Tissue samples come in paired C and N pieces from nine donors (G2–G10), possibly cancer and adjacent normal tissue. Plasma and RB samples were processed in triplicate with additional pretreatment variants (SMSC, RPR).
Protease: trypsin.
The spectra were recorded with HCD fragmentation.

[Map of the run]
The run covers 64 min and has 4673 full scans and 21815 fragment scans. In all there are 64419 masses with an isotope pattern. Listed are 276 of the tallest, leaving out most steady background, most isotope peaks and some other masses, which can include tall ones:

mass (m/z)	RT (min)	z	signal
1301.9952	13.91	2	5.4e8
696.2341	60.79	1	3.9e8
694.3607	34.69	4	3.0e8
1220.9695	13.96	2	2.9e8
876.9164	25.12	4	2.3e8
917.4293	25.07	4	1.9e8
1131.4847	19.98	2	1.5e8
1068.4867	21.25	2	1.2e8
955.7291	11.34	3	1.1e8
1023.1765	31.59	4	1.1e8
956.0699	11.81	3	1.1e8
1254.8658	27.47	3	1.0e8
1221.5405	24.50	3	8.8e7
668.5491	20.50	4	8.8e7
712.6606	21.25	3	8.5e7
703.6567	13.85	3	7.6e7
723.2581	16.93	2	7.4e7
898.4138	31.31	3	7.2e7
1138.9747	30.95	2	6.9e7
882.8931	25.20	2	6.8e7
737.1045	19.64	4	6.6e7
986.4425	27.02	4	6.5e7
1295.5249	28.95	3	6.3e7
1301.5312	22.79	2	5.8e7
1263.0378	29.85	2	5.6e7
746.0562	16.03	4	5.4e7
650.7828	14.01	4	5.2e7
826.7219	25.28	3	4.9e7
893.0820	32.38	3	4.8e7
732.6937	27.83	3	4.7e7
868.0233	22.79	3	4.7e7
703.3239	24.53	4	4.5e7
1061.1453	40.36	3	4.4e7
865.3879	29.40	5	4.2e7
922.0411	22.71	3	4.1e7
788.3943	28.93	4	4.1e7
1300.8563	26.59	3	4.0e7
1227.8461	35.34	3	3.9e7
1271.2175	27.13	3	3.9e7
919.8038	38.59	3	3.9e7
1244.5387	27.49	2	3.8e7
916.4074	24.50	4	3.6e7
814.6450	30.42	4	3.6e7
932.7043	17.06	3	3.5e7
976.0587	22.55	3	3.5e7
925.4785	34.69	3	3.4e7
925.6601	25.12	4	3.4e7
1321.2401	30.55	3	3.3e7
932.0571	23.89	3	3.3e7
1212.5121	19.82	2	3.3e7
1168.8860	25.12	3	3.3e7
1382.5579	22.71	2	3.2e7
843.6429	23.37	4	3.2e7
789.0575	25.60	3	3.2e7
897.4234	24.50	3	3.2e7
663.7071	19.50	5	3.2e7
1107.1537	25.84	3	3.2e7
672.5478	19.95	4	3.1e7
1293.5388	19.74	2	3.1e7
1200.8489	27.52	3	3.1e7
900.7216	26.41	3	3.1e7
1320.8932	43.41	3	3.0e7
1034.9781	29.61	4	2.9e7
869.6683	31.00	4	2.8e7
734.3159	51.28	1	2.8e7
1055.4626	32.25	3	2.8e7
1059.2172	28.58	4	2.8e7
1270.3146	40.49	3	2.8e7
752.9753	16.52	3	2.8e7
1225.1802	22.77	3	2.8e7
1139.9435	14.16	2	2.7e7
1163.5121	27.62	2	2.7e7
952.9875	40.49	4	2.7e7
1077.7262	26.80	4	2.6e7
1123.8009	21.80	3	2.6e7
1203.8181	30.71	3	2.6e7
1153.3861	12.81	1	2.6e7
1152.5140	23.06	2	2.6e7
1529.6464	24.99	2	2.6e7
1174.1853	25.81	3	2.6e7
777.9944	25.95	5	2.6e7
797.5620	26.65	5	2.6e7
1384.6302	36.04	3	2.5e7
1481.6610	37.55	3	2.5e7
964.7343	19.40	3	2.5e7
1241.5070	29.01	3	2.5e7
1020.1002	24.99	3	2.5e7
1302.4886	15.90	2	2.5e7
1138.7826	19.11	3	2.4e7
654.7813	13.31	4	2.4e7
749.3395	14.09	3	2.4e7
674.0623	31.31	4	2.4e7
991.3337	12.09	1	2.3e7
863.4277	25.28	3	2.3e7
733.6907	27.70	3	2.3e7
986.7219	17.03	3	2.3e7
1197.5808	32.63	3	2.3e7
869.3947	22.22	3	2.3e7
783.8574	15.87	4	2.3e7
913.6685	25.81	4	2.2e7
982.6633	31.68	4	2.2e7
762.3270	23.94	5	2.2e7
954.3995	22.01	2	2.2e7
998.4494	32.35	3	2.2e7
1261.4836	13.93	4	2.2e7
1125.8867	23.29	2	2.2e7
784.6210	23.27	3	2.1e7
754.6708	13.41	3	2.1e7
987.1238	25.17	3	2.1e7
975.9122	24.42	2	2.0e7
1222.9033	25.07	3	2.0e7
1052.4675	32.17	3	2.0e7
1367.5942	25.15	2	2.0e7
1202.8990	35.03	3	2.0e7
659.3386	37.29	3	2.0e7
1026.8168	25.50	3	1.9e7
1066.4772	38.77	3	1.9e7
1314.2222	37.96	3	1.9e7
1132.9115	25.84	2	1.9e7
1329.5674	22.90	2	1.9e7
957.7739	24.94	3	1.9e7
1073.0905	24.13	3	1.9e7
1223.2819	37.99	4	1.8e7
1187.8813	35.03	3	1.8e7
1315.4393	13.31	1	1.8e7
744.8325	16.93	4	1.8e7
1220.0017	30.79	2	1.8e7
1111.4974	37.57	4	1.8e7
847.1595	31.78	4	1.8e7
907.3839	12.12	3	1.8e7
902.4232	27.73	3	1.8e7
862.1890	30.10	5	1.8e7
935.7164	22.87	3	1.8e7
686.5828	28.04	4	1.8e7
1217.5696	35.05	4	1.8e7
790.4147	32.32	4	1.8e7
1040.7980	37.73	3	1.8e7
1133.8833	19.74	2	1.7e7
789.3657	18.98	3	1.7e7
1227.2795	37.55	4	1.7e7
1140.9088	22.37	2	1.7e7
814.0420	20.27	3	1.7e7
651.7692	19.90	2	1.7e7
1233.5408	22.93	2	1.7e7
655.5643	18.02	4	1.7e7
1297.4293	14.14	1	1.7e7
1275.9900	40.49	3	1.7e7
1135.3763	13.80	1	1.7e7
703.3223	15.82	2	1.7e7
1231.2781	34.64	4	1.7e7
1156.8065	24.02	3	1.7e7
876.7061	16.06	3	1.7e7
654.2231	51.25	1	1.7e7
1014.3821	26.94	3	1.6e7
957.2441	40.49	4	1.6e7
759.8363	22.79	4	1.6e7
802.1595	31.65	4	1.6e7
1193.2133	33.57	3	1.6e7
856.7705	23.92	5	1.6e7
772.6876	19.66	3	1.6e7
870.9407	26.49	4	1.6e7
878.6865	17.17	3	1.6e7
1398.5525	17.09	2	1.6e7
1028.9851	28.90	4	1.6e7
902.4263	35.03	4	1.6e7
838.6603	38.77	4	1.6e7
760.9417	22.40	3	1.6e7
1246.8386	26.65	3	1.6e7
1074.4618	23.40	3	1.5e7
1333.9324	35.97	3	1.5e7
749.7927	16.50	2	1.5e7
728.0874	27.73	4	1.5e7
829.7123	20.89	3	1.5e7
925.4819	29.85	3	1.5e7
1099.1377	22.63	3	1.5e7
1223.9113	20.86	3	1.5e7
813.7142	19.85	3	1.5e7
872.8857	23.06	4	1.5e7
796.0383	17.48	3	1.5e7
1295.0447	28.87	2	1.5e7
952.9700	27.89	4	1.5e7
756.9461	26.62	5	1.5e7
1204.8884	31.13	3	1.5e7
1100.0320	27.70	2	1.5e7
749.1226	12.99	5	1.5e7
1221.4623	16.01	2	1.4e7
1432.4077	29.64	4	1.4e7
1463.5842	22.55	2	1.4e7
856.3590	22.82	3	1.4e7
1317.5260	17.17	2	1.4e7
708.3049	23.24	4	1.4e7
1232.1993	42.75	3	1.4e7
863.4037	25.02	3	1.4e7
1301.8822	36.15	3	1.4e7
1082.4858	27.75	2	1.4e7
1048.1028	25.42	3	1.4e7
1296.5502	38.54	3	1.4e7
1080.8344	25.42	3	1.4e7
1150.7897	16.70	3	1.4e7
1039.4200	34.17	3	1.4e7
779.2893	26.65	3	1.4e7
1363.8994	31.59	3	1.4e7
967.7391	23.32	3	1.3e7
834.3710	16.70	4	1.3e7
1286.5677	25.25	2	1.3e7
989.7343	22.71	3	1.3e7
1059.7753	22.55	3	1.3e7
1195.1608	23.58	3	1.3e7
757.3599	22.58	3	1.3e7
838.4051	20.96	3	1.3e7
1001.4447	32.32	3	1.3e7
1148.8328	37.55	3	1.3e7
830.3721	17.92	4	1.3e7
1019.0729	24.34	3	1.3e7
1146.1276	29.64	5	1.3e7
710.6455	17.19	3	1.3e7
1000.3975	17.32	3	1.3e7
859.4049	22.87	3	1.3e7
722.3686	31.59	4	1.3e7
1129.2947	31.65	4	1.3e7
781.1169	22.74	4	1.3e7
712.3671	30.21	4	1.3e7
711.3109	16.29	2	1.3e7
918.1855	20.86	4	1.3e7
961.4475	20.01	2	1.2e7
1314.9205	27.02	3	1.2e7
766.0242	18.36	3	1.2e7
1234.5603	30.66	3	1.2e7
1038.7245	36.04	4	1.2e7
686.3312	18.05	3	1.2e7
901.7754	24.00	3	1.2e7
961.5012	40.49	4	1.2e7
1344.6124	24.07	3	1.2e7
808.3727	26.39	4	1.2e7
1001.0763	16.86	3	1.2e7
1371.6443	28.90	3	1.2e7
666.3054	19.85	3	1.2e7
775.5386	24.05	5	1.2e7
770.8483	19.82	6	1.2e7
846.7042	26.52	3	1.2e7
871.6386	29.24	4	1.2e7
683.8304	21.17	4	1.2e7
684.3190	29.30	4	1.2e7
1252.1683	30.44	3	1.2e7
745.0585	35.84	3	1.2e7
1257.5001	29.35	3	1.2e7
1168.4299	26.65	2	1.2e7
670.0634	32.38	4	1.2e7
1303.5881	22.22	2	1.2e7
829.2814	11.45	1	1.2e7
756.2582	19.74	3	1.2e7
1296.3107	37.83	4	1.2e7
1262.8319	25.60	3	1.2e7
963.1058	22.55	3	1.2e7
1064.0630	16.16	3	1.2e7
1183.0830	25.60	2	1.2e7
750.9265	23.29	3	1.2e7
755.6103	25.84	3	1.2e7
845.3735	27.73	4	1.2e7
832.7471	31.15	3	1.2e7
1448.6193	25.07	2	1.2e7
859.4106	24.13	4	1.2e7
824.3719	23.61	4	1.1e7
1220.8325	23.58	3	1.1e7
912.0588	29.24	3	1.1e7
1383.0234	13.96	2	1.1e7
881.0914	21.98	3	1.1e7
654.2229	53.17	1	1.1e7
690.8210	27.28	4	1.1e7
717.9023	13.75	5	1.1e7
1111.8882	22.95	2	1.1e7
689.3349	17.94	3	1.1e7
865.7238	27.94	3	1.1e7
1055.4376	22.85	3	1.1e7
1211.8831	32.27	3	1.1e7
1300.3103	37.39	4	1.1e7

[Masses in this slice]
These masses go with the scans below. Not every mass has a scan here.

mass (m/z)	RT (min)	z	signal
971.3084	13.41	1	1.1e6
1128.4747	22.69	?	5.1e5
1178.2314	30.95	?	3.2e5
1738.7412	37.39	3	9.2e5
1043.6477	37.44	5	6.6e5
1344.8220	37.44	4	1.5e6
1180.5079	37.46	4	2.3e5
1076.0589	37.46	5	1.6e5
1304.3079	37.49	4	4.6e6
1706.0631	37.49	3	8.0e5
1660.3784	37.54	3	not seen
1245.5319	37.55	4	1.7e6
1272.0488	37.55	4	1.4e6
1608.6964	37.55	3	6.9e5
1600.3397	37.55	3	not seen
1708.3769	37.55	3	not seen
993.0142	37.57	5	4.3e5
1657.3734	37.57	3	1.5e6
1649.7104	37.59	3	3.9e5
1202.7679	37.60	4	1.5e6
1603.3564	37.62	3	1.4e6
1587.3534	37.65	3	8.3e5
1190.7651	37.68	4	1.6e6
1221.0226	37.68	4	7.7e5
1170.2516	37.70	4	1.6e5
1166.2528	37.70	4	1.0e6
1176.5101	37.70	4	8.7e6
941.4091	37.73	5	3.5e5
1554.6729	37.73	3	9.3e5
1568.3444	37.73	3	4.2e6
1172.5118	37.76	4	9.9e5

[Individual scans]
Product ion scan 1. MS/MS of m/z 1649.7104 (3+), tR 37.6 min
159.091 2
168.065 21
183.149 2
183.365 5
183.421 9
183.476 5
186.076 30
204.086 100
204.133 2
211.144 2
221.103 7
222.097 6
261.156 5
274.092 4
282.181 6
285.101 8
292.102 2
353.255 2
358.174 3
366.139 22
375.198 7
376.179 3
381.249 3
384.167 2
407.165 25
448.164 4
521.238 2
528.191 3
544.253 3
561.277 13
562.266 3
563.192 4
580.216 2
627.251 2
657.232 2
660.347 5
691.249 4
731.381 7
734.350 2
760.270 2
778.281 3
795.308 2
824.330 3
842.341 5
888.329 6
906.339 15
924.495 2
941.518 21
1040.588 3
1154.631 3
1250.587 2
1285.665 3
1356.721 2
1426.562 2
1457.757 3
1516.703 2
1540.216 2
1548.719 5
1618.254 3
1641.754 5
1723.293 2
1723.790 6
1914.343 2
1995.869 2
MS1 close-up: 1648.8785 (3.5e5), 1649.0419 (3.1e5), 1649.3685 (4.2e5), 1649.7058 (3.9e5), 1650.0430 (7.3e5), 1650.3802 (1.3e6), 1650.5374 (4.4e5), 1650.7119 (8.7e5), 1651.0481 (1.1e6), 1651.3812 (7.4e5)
Possible identities:
- M[+15.9949]HYDQSQPPYYNVTAMNVPIAVWNGGK carrying about 1851 Da of N-glycan of unsettled composition (prob. 90%)
Identified fragments: 159.09 -> immonium W, 168.07 -> oxonium HexNAc-2H2O, 183.15 -> int(PI-28), 186.08 -> oxonium HexNAc-H2O, 204.09 -> oxonium HexNAc, 204.13 -> y2, 211.14 -> int(PI), 221.10 -> b2-64, 261.16 -> y3, 282.18 -> int(PIA), 285.10 -> b2, 358.17 -> y4-17, 366.14 -> oxonium HexHexNAc, 375.20 -> y4, 381.25 -> int(VPIA), 384.17 -> b3-64, 448.16 -> b3, 521.24 -> int(PPYY), 528.19 -> oxonium Hex2HexNAc, 544.25 -> y5-17, 561.28 -> y5, 563.19 -> b4, 627.25 -> b5-64, 660.35 -> y6, 691.25 -> b5, 731.38 -> y7, 734.35 -> int(PPYYNV), 760.27 -> b6-18, 778.28 -> b6, 842.34 -> b7-64, 888.33 -> b7-18, 906.34 -> b7, 924.50 -> y9-17, 941.52 -> y9, 1040.59 -> y10, 1154.63 -> y11, 1285.67 -> y12, 1426.56 -> b11, 1457.76 -> y14, 1548.72 -> Y0^2, 1723.29 -> Y1+Fuc^2, 1723.79 -> Y1+Fuc^2 13C

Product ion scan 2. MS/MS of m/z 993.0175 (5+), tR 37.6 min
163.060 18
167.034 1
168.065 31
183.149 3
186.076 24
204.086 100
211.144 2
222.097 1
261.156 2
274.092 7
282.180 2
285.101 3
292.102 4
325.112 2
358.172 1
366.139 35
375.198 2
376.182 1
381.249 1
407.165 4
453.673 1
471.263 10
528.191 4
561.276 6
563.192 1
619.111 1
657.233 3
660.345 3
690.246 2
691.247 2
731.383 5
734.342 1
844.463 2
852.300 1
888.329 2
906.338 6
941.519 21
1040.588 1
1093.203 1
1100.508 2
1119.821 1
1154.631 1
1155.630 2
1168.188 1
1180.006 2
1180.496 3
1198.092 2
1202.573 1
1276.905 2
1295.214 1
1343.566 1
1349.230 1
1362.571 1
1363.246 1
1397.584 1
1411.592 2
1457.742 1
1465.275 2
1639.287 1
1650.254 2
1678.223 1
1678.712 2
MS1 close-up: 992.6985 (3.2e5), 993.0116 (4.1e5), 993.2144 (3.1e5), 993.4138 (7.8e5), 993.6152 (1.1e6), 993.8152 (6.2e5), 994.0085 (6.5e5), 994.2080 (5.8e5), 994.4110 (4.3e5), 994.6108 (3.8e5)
Possible identities: no reliable match

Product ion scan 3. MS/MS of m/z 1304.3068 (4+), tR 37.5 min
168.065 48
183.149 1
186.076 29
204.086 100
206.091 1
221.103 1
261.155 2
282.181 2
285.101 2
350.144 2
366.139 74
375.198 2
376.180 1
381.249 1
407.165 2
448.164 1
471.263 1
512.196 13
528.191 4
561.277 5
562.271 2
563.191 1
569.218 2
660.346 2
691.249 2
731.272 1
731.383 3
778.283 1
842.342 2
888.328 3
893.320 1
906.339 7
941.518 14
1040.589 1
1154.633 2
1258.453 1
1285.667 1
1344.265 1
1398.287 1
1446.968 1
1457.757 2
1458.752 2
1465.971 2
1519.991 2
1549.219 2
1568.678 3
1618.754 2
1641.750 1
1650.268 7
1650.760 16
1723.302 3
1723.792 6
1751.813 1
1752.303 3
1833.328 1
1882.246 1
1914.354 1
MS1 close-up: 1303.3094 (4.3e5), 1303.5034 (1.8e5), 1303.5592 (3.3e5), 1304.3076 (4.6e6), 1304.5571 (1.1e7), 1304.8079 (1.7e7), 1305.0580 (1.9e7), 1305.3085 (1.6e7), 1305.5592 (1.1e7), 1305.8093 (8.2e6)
Possible identities:
- M[+15.9949]HYDQSQPPYYNVTAMNVPIAVWNGGK plus an N-glycan near 2118 Da; its composition is open (prob. 90%)
Identified fragments: 168.07 -> oxonium HexNAc-2H2O, 186.08 -> oxonium HexNAc-H2O, 204.09 -> oxonium HexNAc, 221.10 -> b2-64, 261.16 -> y3, 282.18 -> int(PIA), 285.10 -> b2, 366.14 -> oxonium HexHexNAc, 375.20 -> y4, 381.25 -> int(VPIA), 448.16 -> b3, 471.26 -> y9^2, 512.20 -> oxonium HexHexNAcFuc, 528.19 -> oxonium Hex2HexNAc, 561.28 -> y5, 563.19 -> b4, 660.35 -> y6, 691.25 -> b5, 731.38 -> y7, 778.28 -> b6, 842.34 -> b7-64, 888.33 -> b7-18, 906.34 -> b7, 941.52 -> y9, 1040.59 -> y10, 1154.63 -> y11, 1285.67 -> y12, 1457.76 -> y14, 1458.75 -> y14 13C, 1650.27 -> Y1^2, 1650.76 -> Y1^2 13C, 1751.81 -> Y2^2, 1752.30 -> Y2^2 13C

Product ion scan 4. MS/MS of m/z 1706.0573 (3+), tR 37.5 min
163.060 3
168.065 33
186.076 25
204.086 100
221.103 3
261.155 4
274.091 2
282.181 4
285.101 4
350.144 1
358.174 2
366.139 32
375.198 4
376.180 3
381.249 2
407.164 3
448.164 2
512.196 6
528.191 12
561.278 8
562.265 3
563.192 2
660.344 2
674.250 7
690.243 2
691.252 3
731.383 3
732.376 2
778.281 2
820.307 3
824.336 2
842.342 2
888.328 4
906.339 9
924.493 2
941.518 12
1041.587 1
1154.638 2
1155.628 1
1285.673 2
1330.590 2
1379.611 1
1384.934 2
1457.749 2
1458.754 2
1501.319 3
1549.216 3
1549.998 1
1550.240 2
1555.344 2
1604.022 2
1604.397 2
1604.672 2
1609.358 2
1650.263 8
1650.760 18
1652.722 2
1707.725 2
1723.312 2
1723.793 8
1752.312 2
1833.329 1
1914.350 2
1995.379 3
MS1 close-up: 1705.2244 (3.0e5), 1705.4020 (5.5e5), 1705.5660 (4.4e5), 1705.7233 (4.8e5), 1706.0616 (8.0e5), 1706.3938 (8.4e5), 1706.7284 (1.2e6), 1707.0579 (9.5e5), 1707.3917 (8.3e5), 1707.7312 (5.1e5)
Possible identities: unknown

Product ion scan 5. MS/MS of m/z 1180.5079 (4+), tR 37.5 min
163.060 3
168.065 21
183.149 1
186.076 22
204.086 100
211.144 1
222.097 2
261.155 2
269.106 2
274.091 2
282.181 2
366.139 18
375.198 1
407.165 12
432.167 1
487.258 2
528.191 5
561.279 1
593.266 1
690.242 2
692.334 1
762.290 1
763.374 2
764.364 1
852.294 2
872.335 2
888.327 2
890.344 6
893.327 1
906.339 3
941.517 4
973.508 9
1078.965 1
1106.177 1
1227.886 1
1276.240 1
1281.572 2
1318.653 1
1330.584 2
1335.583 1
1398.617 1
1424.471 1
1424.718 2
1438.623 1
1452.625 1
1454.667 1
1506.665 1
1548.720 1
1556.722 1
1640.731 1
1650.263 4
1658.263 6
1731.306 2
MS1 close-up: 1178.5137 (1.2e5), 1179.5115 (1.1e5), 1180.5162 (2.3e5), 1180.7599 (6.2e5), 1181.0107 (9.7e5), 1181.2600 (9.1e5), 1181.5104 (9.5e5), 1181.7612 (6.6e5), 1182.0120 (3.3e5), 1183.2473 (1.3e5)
Possible identities:
- MHYDQSQPPYYN[+1622.5816]VTAM[+15.9949]NVPIAVWNGGK (prob. 90%)
Identified fragments: 168.07 -> oxonium HexNAc-2H2O, 183.15 -> int(PI-28), 186.08 -> oxonium HexNAc-H2O, 204.09 -> oxonium HexNAc, 211.14 -> int(PI), 261.16 -> y3, 269.11 -> b2, 282.18 -> int(PIA), 366.14 -> oxonium HexHexNAc, 375.20 -> y4, 432.17 -> b3, 528.19 -> oxonium Hex2HexNAc, 561.28 -> y5, 762.29 -> b6, 872.34 -> b7-18, 890.34 -> b7, 941.52 -> y9, 1276.24 -> Y4^3, 1548.72 -> Y0^2, 1650.26 -> Y1^2

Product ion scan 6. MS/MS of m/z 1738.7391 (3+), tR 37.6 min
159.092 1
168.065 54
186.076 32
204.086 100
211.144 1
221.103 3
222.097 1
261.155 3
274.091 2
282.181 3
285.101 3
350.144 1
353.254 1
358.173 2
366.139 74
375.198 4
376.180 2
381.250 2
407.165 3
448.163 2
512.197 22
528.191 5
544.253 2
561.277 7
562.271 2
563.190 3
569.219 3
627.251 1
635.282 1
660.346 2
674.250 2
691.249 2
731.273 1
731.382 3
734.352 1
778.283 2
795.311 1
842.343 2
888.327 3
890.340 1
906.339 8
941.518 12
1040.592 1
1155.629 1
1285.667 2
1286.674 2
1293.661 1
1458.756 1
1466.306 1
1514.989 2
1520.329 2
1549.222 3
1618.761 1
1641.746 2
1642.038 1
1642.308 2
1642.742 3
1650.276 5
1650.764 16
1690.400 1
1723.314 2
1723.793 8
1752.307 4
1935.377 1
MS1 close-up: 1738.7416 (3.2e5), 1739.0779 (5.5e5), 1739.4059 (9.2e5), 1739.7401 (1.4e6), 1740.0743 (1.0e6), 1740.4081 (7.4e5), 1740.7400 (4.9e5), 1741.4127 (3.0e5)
Possible identities: not identified

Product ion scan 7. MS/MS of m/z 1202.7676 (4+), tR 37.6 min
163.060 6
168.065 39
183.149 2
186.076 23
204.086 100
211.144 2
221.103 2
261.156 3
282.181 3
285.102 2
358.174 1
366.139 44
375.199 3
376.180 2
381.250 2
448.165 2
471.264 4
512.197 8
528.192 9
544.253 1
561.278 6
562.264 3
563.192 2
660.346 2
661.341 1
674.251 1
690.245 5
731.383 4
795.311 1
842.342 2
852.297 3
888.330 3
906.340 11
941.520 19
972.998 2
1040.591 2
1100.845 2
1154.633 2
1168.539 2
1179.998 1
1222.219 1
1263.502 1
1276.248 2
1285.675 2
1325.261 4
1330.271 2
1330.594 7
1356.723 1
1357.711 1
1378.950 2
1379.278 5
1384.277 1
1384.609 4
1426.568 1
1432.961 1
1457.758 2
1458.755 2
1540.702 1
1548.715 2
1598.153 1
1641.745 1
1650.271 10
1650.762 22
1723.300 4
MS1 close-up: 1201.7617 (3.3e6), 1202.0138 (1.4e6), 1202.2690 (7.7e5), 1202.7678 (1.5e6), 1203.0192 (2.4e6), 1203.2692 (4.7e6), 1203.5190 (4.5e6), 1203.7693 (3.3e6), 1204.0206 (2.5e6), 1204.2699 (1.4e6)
Possible identities:
- M[+15.9949]HYDQSQPPYYNVTAMNVPIAVWNGGK with an N-glycan of about 1712 Da, composition not settled (prob. 90%)
Identified fragments: 168.07 -> oxonium HexNAc-2H2O, 183.15 -> int(PI-28), 186.08 -> oxonium HexNAc-H2O, 204.09 -> oxonium HexNAc, 211.14 -> int(PI), 221.10 -> b2-64, 261.16 -> y3, 282.18 -> int(PIA), 285.10 -> b2, 358.17 -> y4-17, 366.14 -> oxonium HexHexNAc, 375.20 -> y4, 381.25 -> int(VPIA), 448.17 -> b3, 471.26 -> y9^2, 512.20 -> oxonium HexHexNAcFuc, 528.19 -> oxonium Hex2HexNAc, 544.25 -> y5-17, 561.28 -> y5, 563.19 -> b4, 660.35 -> y6, 731.38 -> y7, 842.34 -> b7-64, 888.33 -> b7-18, 906.34 -> b7, 941.52 -> y9, 1040.59 -> y10, 1154.63 -> y11, 1222.22 -> Y3^3, 1263.50 -> b10, 1276.25 -> Y4^3, 1285.68 -> y12, 1426.57 -> b11, 1457.76 -> y14, 1458.76 -> y14 13C, 1548.72 -> Y0^2, 1650.27 -> Y1^2, 1650.76 -> Y1^2 13C, 1723.30 -> Y1+Fuc^2

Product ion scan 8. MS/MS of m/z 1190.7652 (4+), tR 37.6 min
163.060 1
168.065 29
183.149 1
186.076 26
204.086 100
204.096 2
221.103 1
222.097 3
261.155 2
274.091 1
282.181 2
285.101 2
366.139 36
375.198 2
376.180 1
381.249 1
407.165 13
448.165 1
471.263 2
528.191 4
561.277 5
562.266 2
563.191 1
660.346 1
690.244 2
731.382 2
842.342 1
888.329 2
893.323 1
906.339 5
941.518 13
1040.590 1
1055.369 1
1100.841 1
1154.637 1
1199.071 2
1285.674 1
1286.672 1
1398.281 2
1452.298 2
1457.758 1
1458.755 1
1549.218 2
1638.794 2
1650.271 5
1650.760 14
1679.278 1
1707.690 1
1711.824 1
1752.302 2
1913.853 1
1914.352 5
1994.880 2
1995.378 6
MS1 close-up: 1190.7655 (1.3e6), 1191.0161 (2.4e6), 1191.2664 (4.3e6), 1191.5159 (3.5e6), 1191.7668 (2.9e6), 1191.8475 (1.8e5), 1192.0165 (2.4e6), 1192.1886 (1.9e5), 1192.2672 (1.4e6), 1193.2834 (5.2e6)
Possible identities:
- M[+15.9949]HYDQSQPPYYN[+1663.6082]VTAMNVPIAVWNGGK (prob. 90%)
Identified fragments: 168.07 -> oxonium HexNAc-2H2O, 186.08 -> oxonium HexNAc-H2O, 204.09 -> oxonium HexNAc, 221.10 -> b2-64, 261.16 -> y3, 282.18 -> int(PIA), 285.10 -> b2, 366.14 -> oxonium HexHexNAc, 375.20 -> y4, 381.25 -> int(VPIA), 448.17 -> b3, 471.26 -> y9^2, 528.19 -> oxonium Hex2HexNAc, 561.28 -> y5, 563.19 -> b4, 660.35 -> y6, 731.38 -> y7, 842.34 -> b7-64, 888.33 -> b7-18, 906.34 -> b7, 941.52 -> y9, 1040.59 -> y10, 1154.64 -> y11, 1285.67 -> y12, 1286.67 -> y12 13C, 1457.76 -> y14, 1458.76 -> y14 13C, 1650.27 -> Y1^2, 1650.76 -> Y1^2 13C, 1913.85 -> Y4^2, 1914.35 -> Y4^2 13C, 1994.88 -> Y5^2, 1995.38 -> Y5^2 13C

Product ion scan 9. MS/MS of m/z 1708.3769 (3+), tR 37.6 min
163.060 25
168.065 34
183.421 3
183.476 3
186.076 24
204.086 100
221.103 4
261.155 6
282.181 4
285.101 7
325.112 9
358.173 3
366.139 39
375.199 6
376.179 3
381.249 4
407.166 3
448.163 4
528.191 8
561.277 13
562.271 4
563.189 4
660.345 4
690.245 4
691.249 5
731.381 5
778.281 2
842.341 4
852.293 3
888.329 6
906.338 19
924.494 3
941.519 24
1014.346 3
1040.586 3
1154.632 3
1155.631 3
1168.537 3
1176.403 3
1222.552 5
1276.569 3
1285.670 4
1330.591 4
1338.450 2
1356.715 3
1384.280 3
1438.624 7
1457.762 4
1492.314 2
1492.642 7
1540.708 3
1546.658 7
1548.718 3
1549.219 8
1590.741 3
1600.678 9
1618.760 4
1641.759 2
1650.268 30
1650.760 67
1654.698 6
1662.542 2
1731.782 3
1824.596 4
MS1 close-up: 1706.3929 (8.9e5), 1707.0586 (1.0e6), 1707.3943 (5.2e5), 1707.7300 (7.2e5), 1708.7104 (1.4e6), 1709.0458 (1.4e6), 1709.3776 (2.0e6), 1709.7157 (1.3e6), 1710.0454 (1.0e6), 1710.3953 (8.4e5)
Possible identities:
- M[+15.9949]HYDQSQPPYYNVTAMNVPIAVWNGGK carrying about 2027 Da of N-glycan of unsettled composition (prob. 90%)
Identified fragments: 168.07 -> oxonium HexNAc-2H2O, 186.08 -> oxonium HexNAc-H2O, 204.09 -> oxonium HexNAc, 221.10 -> b2-64, 261.16 -> y3, 282.18 -> int(PIA), 285.10 -> b2, 358.17 -> y4-17, 366.14 -> oxonium HexHexNAc, 375.20 -> y4, 381.25 -> int(VPIA), 448.16 -> b3, 528.19 -> oxonium Hex2HexNAc, 561.28 -> y5, 563.19 -> b4, 660.35 -> y6, 691.25 -> b5, 731.38 -> y7, 778.28 -> b6, 842.34 -> b7-64, 888.33 -> b7-18, 906.34 -> b7, 924.49 -> y9-17, 941.52 -> y9, 1040.59 -> y10, 1154.63 -> y11, 1155.63 -> y11 13C, 1285.67 -> y12, 1356.72 -> y13, 1457.76 -> y14, 1548.72 -> Y0^2, 1549.22 -> Y0^2 13C, 1650.27 -> Y1^2, 1650.76 -> Y1^2 13C

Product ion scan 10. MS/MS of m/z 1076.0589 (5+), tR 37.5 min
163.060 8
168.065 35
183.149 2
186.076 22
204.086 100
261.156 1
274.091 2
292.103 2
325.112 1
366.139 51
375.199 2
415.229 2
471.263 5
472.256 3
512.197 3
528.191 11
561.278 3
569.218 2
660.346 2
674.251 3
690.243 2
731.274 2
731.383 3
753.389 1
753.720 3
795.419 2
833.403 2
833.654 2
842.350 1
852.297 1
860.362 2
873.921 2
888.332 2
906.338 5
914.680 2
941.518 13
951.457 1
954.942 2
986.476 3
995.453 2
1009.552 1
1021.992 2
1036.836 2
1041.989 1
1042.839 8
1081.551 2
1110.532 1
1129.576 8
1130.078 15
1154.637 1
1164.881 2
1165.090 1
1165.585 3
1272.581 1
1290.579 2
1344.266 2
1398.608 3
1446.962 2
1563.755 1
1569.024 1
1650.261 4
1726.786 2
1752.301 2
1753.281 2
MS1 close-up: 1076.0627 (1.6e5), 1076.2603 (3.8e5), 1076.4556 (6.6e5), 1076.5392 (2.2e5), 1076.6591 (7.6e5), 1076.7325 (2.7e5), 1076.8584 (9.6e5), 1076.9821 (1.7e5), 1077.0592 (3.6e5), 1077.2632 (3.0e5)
Possible identities: not identified

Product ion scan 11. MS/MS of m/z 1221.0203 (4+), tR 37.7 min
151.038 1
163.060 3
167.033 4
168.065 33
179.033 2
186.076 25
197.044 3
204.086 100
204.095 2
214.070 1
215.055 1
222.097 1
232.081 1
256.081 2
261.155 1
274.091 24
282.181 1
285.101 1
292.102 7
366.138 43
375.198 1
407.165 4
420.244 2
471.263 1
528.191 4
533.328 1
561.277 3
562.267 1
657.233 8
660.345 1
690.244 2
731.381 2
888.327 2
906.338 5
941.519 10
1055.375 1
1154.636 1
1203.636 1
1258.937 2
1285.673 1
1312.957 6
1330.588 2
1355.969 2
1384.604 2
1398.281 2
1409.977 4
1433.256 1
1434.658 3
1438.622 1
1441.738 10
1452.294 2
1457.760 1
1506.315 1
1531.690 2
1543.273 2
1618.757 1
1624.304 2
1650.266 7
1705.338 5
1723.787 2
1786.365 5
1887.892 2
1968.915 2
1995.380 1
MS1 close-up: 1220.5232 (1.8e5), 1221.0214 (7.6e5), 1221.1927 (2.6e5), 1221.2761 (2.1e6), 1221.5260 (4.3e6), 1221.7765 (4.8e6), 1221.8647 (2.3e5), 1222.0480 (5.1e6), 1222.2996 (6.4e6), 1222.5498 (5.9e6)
Possible identities: unassigned

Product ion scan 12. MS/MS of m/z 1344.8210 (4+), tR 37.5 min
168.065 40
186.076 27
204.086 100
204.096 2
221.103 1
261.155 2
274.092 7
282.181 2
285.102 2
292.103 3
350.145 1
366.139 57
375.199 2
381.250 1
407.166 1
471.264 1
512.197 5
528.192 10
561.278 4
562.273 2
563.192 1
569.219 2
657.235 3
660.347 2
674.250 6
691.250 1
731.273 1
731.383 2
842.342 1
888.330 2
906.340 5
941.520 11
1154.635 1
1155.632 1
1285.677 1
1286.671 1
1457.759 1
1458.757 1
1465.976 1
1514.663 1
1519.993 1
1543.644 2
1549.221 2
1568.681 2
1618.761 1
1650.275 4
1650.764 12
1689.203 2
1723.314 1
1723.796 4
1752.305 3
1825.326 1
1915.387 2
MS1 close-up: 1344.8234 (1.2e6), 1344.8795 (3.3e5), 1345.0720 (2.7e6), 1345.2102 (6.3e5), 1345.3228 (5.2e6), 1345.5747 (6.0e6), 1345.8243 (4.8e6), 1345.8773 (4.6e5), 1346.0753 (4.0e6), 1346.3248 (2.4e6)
Possible identities: unassigned

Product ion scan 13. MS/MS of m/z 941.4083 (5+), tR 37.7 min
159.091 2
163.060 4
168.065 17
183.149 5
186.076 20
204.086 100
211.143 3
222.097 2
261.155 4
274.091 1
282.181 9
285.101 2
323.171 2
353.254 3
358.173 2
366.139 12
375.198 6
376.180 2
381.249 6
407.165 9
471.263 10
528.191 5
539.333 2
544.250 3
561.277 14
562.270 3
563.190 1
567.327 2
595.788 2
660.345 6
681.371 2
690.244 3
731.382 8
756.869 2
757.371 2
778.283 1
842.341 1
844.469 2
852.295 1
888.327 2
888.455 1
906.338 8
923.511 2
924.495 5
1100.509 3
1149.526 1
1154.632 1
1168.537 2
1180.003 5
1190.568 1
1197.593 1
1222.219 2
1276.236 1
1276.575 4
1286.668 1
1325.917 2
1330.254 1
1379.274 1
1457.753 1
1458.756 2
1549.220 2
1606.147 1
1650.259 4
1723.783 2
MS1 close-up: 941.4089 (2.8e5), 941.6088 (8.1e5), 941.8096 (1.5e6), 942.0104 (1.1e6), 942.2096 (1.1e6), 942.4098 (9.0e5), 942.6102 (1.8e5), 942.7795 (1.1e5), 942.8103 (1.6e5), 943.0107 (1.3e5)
Possible identities:
- M[+15.9949]HYDQSQPPYYNVTAMNVPIAVWNGGK carrying about 1607 Da of N-glycan of unsettled composition (prob. 90%)
Identified fragments: 159.09 -> immonium W, 168.07 -> oxonium HexNAc-2H2O, 183.15 -> int(PI-28), 186.08 -> oxonium HexNAc-H2O, 204.09 -> oxonium HexNAc, 211.14 -> int(PI), 261.16 -> y3, 282.18 -> int(PIA), 285.10 -> b2, 323.17 -> int(QPP), 358.17 -> y4-17, 366.14 -> oxonium HexHexNAc, 375.20 -> y4, 381.25 -> int(VPIA), 471.26 -> y9^2, 528.19 -> oxonium Hex2HexNAc, 544.25 -> y5-17, 561.28 -> y5, 563.19 -> b4, 567.33 -> int(PIAVW), 660.35 -> y6, 681.37 -> int(PIAVWN), 731.38 -> y7, 778.28 -> b6, 842.34 -> b7-64, 844.47 -> y8, 888.33 -> b7-18, 906.34 -> b7, 924.50 -> y9-17, 1100.51 -> Y1^3, 1154.63 -> y11, 1222.22 -> Y3^3, 1276.24 -> Y4^3, 1276.58 -> Y4^3 13C, 1330.25 -> Y5^3, 1457.75 -> y14, 1458.76 -> y14 13C, 1650.26 -> Y1^2

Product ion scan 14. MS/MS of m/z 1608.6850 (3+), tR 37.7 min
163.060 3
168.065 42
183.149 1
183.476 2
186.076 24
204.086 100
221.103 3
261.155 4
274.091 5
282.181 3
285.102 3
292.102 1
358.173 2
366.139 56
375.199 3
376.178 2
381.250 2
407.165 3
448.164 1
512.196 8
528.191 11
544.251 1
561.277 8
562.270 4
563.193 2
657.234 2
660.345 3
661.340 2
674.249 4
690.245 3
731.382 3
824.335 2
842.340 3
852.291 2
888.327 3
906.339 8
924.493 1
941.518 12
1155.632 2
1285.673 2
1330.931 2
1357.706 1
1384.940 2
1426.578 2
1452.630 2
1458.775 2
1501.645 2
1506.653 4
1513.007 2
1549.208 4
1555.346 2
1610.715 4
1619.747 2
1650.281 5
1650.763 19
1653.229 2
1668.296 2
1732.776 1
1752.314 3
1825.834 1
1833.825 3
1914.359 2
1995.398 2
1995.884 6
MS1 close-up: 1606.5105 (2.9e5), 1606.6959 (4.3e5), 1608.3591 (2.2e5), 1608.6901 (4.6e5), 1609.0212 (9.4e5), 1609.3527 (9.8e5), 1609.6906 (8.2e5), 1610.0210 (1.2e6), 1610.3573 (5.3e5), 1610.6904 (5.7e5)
Possible identities: not identified

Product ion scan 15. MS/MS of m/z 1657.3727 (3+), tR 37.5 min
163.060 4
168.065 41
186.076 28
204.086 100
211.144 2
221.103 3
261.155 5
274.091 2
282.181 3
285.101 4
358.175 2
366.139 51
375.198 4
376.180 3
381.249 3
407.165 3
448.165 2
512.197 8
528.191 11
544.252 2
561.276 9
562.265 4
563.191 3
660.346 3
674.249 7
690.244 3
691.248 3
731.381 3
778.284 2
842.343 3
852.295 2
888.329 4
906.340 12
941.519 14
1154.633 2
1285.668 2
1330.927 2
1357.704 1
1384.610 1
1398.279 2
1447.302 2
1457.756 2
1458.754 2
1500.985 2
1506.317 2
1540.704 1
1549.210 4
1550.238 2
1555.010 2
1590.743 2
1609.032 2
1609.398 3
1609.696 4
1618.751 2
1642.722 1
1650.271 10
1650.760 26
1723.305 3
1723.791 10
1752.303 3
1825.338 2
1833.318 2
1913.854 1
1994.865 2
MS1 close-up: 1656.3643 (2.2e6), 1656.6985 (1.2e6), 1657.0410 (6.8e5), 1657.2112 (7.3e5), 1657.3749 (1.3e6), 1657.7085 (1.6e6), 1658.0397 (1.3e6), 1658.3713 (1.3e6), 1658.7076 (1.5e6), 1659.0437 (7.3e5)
Possible identities:
- M[+15.9949]HYDQSQPPYYNVTAMNVPIAVWNGGK, glycosylated (about 1874 Da of glycan, composition uncertain) (prob. 90%)
Identified fragments: 168.07 -> oxonium HexNAc-2H2O, 186.08 -> oxonium HexNAc-H2O, 204.09 -> oxonium HexNAc, 211.14 -> int(PI), 221.10 -> b2-64, 261.16 -> y3, 282.18 -> int(PIA), 285.10 -> b2, 358.18 -> y4-17, 366.14 -> oxonium HexHexNAc, 375.20 -> y4, 381.25 -> int(VPIA), 448.17 -> b3, 512.20 -> oxonium HexHexNAcFuc, 528.19 -> oxonium Hex2HexNAc, 544.25 -> y5-17, 561.28 -> y5, 563.19 -> b4, 660.35 -> y6, 691.25 -> b5, 731.38 -> y7, 778.28 -> b6, 842.34 -> b7-64, 888.33 -> b7-18, 906.34 -> b7, 941.52 -> y9, 1154.63 -> y11, 1285.67 -> y12, 1457.76 -> y14, 1458.75 -> y14 13C, 1650.27 -> Y1^2, 1650.76 -> Y1^2 13C, 1913.85 -> Y4^2, 1994.87 -> Y5^2

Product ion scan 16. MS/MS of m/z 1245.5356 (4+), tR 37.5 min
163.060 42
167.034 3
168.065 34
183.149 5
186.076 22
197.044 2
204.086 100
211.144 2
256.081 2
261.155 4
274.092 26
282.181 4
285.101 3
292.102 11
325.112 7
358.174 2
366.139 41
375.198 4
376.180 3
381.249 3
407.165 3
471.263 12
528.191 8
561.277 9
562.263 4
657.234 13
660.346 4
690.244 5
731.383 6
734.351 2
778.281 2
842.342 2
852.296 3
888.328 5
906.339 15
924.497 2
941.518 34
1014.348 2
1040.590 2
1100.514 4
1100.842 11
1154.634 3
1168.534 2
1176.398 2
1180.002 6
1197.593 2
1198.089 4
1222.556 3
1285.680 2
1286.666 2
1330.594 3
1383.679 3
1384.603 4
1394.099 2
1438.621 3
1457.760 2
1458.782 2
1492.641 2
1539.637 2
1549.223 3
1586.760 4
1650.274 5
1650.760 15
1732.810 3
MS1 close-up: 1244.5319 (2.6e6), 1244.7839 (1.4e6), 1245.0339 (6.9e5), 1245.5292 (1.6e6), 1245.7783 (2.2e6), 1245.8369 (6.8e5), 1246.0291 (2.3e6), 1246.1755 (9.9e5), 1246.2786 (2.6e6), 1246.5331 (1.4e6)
Possible identities: none found

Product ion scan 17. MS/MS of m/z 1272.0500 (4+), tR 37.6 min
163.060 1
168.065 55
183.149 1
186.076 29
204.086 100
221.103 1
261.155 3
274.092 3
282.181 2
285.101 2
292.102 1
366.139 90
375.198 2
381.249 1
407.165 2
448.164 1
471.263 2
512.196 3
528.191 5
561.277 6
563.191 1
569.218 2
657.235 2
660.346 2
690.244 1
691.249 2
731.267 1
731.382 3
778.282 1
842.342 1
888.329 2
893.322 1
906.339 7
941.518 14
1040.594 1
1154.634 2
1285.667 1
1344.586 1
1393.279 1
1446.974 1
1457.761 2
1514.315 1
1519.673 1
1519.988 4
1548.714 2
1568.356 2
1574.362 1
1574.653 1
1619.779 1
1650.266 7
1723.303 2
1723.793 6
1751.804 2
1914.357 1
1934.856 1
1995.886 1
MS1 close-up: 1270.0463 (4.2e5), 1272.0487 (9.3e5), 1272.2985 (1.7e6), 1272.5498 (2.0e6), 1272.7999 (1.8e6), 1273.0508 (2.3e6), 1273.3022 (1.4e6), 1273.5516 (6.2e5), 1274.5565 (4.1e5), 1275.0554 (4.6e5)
Possible identities:
- M[+15.9949]HYDQSQPPYYNVTAMNVPIAVWNGGK with an N-glycan of about 1988 Da, composition not settled, taking the precursor as the M+1 isotope peak (prob. 90%)
Identified fragments: 168.07 -> oxonium HexNAc-2H2O, 186.08 -> oxonium HexNAc-H2O, 204.09 -> oxonium HexNAc, 221.10 -> b2-64, 261.16 -> y3, 282.18 -> int(PIA), 285.10 -> b2, 366.14 -> oxonium HexHexNAc, 375.20 -> y4, 381.25 -> int(VPIA), 448.16 -> b3, 471.26 -> y9^2, 528.19 -> oxonium Hex2HexNAc, 561.28 -> y5, 563.19 -> b4, 660.35 -> y6, 691.25 -> b5, 731.38 -> y7, 778.28 -> b6, 842.34 -> b7-64, 888.33 -> b7-18, 906.34 -> b7, 941.52 -> y9, 1040.59 -> y10, 1154.63 -> y11, 1285.67 -> y12, 1457.76 -> y14, 1548.71 -> Y0^2, 1650.27 -> Y1^2, 1751.80 -> Y2^2

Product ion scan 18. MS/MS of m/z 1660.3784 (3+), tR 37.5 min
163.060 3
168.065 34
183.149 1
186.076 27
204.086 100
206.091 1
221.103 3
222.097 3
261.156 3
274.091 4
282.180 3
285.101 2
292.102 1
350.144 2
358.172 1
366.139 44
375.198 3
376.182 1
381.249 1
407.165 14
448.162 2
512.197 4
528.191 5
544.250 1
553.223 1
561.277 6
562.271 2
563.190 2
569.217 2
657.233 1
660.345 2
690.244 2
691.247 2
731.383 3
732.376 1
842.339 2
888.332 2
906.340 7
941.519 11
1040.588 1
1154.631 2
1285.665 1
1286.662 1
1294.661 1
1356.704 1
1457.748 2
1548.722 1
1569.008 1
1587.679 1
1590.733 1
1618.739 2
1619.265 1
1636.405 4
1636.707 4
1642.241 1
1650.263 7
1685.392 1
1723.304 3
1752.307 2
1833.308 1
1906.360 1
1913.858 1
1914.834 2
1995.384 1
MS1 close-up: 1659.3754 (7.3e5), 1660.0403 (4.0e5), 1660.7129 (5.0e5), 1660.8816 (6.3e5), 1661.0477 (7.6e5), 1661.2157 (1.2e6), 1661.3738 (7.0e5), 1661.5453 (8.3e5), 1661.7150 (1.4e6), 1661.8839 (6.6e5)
Possible identities:
- M[+15.9949]HYDQSQPPYYNVTAMNVPIAVWNGGK plus an N-glycan near 1882 Da; its composition is open, taking the precursor as the M+1 isotope peak (prob. 90%)
Identified fragments: 168.07 -> oxonium HexNAc-2H2O, 186.08 -> oxonium HexNAc-H2O, 204.09 -> oxonium HexNAc, 221.10 -> b2-64, 261.16 -> y3, 274.09 -> oxonium NeuAc-H2O, 282.18 -> int(PIA), 285.10 -> b2, 292.10 -> oxonium NeuAc, 358.17 -> y4-17, 366.14 -> oxonium HexHexNAc, 375.20 -> y4, 381.25 -> int(VPIA), 448.16 -> b3, 512.20 -> oxonium HexHexNAcFuc, 528.19 -> oxonium Hex2HexNAc, 544.25 -> y5-17, 561.28 -> y5, 563.19 -> b4, 657.23 -> oxonium HexHexNAcNeuAc, 660.35 -> y6, 691.25 -> b5, 731.38 -> y7, 842.34 -> b7-64, 888.33 -> b7-18, 906.34 -> b7, 941.52 -> y9, 1040.59 -> y10, 1154.63 -> y11, 1285.67 -> y12, 1286.66 -> y12 13C, 1356.70 -> y13, 1457.75 -> y14, 1548.72 -> Y0^2, 1650.26 -> Y1^2, 1913.86 -> Y4^2

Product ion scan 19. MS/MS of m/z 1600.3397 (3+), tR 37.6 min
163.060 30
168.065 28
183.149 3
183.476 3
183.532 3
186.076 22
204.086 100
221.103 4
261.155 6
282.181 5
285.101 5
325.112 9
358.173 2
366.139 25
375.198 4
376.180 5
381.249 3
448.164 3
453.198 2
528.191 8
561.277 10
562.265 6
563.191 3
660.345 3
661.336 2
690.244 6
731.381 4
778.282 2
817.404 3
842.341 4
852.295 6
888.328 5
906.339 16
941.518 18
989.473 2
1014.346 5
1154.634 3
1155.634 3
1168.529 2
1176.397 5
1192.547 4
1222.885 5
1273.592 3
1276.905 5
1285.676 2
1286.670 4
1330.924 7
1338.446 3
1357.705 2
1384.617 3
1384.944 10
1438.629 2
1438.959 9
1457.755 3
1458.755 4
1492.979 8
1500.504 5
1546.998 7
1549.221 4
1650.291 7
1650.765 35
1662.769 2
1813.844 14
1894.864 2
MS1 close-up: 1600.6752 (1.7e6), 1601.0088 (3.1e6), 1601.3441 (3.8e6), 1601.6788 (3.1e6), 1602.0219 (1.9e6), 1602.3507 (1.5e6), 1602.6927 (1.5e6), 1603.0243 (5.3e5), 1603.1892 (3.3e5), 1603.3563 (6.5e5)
Possible identities: no reliable match

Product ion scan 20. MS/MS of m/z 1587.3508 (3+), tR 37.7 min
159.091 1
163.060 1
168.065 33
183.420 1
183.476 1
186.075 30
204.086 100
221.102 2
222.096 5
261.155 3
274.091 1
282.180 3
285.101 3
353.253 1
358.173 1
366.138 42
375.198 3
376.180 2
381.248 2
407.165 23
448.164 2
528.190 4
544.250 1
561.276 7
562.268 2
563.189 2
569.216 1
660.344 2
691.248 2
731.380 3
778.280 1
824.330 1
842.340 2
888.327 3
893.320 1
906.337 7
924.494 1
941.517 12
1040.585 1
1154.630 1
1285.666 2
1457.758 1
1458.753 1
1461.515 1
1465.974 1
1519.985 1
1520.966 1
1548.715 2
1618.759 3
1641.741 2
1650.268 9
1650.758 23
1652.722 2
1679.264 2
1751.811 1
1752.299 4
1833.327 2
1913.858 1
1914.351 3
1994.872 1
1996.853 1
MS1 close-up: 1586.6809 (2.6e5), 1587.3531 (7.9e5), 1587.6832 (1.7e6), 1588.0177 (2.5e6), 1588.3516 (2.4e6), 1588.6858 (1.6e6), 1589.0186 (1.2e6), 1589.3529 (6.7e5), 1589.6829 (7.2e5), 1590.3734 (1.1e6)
Possible identities:
- M[+15.9949]HYDQSQPPYYN[+1663.6082]VTAMNVPIAVWNGGK (prob. 90%)
Identified fragments: 159.09 -> immonium W, 168.07 -> oxonium HexNAc-2H2O, 186.08 -> oxonium HexNAc-H2O, 204.09 -> oxonium HexNAc, 221.10 -> b2-64, 261.16 -> y3, 282.18 -> int(PIA), 285.10 -> b2, 358.17 -> y4-17, 366.14 -> oxonium HexHexNAc, 375.20 -> y4, 381.25 -> int(VPIA), 448.16 -> b3, 528.19 -> oxonium Hex2HexNAc, 544.25 -> y5-17, 561.28 -> y5, 563.19 -> b4, 660.34 -> y6, 691.25 -> b5, 731.38 -> y7, 778.28 -> b6, 842.34 -> b7-64, 888.33 -> b7-18, 906.34 -> b7, 924.49 -> y9-17, 941.52 -> y9, 1040.59 -> y10, 1154.63 -> y11, 1285.67 -> y12, 1457.76 -> y14, 1458.75 -> y14 13C, 1548.72 -> Y0^2, 1650.27 -> Y1^2, 1650.76 -> Y1^2 13C, 1913.86 -> Y4^2, 1914.35 -> Y4^2 13C, 1994.87 -> Y5^2

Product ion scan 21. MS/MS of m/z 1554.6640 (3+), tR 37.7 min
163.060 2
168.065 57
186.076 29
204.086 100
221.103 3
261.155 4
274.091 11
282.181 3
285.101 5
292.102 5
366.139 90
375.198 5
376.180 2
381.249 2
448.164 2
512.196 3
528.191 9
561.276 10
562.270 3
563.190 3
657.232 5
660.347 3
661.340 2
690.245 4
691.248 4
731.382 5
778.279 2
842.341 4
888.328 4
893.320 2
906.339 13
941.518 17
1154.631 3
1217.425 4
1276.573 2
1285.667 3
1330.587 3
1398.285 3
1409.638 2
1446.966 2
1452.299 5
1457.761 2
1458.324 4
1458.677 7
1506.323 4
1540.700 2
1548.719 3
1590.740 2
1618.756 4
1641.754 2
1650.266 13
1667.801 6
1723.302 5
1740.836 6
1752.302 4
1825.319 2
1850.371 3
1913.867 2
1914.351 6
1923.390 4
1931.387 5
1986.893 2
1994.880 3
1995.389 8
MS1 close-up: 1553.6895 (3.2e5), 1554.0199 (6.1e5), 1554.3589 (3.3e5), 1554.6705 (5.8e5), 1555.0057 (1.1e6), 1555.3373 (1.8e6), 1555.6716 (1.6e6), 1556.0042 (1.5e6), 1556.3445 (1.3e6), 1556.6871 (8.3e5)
Possible identities:
- M[+15.9949]HYDQSQPPYYNVTAMNVPIAVWNGGK, glycosylated (about 1566 Da of glycan, composition uncertain) (prob. 90%)
Identified fragments: 168.07 -> oxonium HexNAc-2H2O, 186.08 -> oxonium HexNAc-H2O, 204.09 -> oxonium HexNAc, 221.10 -> b2-64, 261.16 -> y3, 282.18 -> int(PIA), 285.10 -> b2, 366.14 -> oxonium HexHexNAc, 375.20 -> y4, 381.25 -> int(VPIA), 448.16 -> b3, 512.20 -> oxonium HexHexNAcFuc, 528.19 -> oxonium Hex2HexNAc, 561.28 -> y5, 563.19 -> b4, 660.35 -> y6, 691.25 -> b5, 731.38 -> y7, 778.28 -> b6, 842.34 -> b7-64, 888.33 -> b7-18, 906.34 -> b7, 941.52 -> y9, 1154.63 -> y11, 1285.67 -> y12, 1409.64 -> b24-18^2, 1457.76 -> y14, 1548.72 -> Y0^2, 1650.27 -> Y1^2, 1994.88 -> Y5^2, 1995.39 -> Y5^2 13C

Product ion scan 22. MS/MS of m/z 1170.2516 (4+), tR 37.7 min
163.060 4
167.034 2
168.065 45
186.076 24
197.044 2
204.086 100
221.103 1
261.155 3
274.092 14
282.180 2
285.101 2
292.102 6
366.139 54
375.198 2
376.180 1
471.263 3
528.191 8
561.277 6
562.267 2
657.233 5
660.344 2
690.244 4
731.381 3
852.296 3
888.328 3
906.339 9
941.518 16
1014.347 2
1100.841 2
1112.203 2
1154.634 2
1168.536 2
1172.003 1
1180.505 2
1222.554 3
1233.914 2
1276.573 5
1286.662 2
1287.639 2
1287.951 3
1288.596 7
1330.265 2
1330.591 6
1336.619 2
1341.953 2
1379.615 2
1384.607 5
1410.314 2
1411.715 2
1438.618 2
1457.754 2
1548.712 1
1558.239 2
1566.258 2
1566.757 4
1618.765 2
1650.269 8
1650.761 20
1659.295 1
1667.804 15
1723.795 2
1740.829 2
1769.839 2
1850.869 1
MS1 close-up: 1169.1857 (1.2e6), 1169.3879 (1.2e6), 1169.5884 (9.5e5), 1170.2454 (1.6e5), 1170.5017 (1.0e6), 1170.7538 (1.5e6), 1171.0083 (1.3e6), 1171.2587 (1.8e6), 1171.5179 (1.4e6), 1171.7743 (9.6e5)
Possible identities:
- M[+15.9949]HYDQSQPPYYNVTAMNVPIAVWNGGK carrying about 1582 Da of N-glycan of unsettled composition (prob. 90%)
Identified fragments: 168.07 -> oxonium HexNAc-2H2O, 186.08 -> oxonium HexNAc-H2O, 204.09 -> oxonium HexNAc, 221.10 -> b2-64, 261.16 -> y3, 282.18 -> int(PIA), 285.10 -> b2, 366.14 -> oxonium HexHexNAc, 375.20 -> y4, 471.26 -> y9^2, 528.19 -> oxonium Hex2HexNAc, 561.28 -> y5, 660.34 -> y6, 731.38 -> y7, 888.33 -> b7-18, 906.34 -> b7, 941.52 -> y9, 1154.63 -> y11, 1457.75 -> y14, 1548.71 -> Y0^2, 1650.27 -> Y1^2, 1650.76 -> Y1^2 13C

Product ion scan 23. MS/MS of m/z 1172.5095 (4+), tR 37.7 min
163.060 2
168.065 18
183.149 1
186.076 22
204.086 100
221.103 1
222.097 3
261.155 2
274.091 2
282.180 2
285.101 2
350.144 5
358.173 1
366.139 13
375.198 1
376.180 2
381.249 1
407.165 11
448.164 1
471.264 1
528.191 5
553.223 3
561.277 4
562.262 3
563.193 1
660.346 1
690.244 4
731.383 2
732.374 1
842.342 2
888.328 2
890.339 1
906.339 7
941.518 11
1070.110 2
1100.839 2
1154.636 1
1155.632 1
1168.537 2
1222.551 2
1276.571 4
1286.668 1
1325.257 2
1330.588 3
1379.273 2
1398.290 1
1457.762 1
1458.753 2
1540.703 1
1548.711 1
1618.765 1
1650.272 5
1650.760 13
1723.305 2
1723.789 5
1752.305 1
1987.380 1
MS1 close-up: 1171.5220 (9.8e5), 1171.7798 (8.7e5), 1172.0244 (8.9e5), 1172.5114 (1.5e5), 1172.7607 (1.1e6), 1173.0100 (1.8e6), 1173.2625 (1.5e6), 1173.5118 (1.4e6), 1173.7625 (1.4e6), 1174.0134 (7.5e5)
Possible identities:
- M[+15.9949]HYDQSQPPYYNVTAMNVPIAVWNGGK, glycosylated (about 1591 Da of glycan, composition uncertain) (prob. 90%)
Identified fragments: 168.07 -> oxonium HexNAc-2H2O, 186.08 -> oxonium HexNAc-H2O, 204.09 -> oxonium HexNAc, 221.10 -> b2-64, 261.16 -> y3, 282.18 -> int(PIA), 285.10 -> b2, 358.17 -> y4-17, 366.14 -> oxonium HexHexNAc, 375.20 -> y4, 381.25 -> int(VPIA), 448.16 -> b3, 471.26 -> y9^2, 528.19 -> oxonium Hex2HexNAc, 561.28 -> y5, 563.19 -> b4, 660.35 -> y6, 731.38 -> y7, 842.34 -> b7-64, 888.33 -> b7-18, 906.34 -> b7, 941.52 -> y9, 1154.64 -> y11, 1155.63 -> y11 13C, 1457.76 -> y14, 1458.75 -> y14 13C, 1548.71 -> Y0^2, 1650.27 -> Y1^2, 1650.76 -> Y1^2 13C, 1723.31 -> Y1+Fuc^2

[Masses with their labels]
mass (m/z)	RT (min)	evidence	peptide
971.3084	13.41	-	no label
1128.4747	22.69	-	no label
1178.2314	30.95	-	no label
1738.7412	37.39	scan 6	no label
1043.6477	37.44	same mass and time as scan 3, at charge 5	M[+15.9949]HYDQSQPPYYNVTAMNVPIAVWNGGK plus an N-glycan near 2118 Da; its composition is open
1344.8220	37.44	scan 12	no label
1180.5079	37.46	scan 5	MHYDQSQPPYYN[+1622.5816]VTAM[+15.9949]NVPIAVWNGGK
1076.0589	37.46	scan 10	no label
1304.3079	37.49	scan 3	M[+15.9949]HYDQSQPPYYNVTAMNVPIAVWNGGK plus an N-glycan near 2118 Da; its composition is open
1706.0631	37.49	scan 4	no label
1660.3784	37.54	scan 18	M[+15.9949]HYDQSQPPYYNVTAMNVPIAVWNGGK with an N-glycan of about 1882 Da, composition not settled, taking the precursor as the M+1 isotope peak
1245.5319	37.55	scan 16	no label
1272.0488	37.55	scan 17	M[+15.9949]HYDQSQPPYYNVTAMNVPIAVWNGGK, glycosylated (about 1988 Da of glycan, composition uncertain), taking the precursor as the M+1 isotope peak
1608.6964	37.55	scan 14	no label
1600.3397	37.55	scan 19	no label
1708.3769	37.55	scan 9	M[+15.9949]HYDQSQPPYYNVTAMNVPIAVWNGGK with an N-glycan of about 2027 Da, composition not settled
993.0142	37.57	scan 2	no label
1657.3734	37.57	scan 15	M[+15.9949]HYDQSQPPYYNVTAMNVPIAVWNGGK, glycosylated (about 1874 Da of glycan, composition uncertain)
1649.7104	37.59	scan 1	M[+15.9949]HYDQSQPPYYNVTAMNVPIAVWNGGK, glycosylated (about 1851 Da of glycan, composition uncertain)
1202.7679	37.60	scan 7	M[+15.9949]HYDQSQPPYYNVTAMNVPIAVWNGGK plus an N-glycan near 1712 Da; its composition is open
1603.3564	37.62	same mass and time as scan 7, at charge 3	M[+15.9949]HYDQSQPPYYNVTAMNVPIAVWNGGK, glycosylated (about 1712 Da of glycan, composition uncertain)
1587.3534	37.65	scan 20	M[+15.9949]HYDQSQPPYYN[+1663.6082]VTAMNVPIAVWNGGK
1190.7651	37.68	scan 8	M[+15.9949]HYDQSQPPYYN[+1663.6082]VTAMNVPIAVWNGGK
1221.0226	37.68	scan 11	no label
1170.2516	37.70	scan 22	M[+15.9949]HYDQSQPPYYNVTAMNVPIAVWNGGK plus an N-glycan near 1582 Da; its composition is open
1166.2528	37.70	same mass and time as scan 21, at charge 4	M[+15.9949]HYDQSQPPYYNVTAMNVPIAVWNGGK carrying about 1566 Da of N-glycan of unsettled composition
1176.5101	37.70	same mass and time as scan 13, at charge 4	M[+15.9949]HYDQSQPPYYNVTAMNVPIAVWNGGK carrying about 1607 Da of N-glycan of unsettled composition
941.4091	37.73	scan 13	M[+15.9949]HYDQSQPPYYNVTAMNVPIAVWNGGK, glycosylated (about 1607 Da of glycan, composition uncertain)
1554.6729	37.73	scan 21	M[+15.9949]HYDQSQPPYYNVTAMNVPIAVWNGGK, glycosylated (about 1566 Da of glycan, composition uncertain)
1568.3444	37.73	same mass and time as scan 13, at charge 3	M[+15.9949]HYDQSQPPYYNVTAMNVPIAVWNGGK plus an N-glycan near 1607 Da; its composition is open
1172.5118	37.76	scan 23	M[+15.9949]HYDQSQPPYYNVTAMNVPIAVWNGGK with an N-glycan of about 1591 Da, composition not settled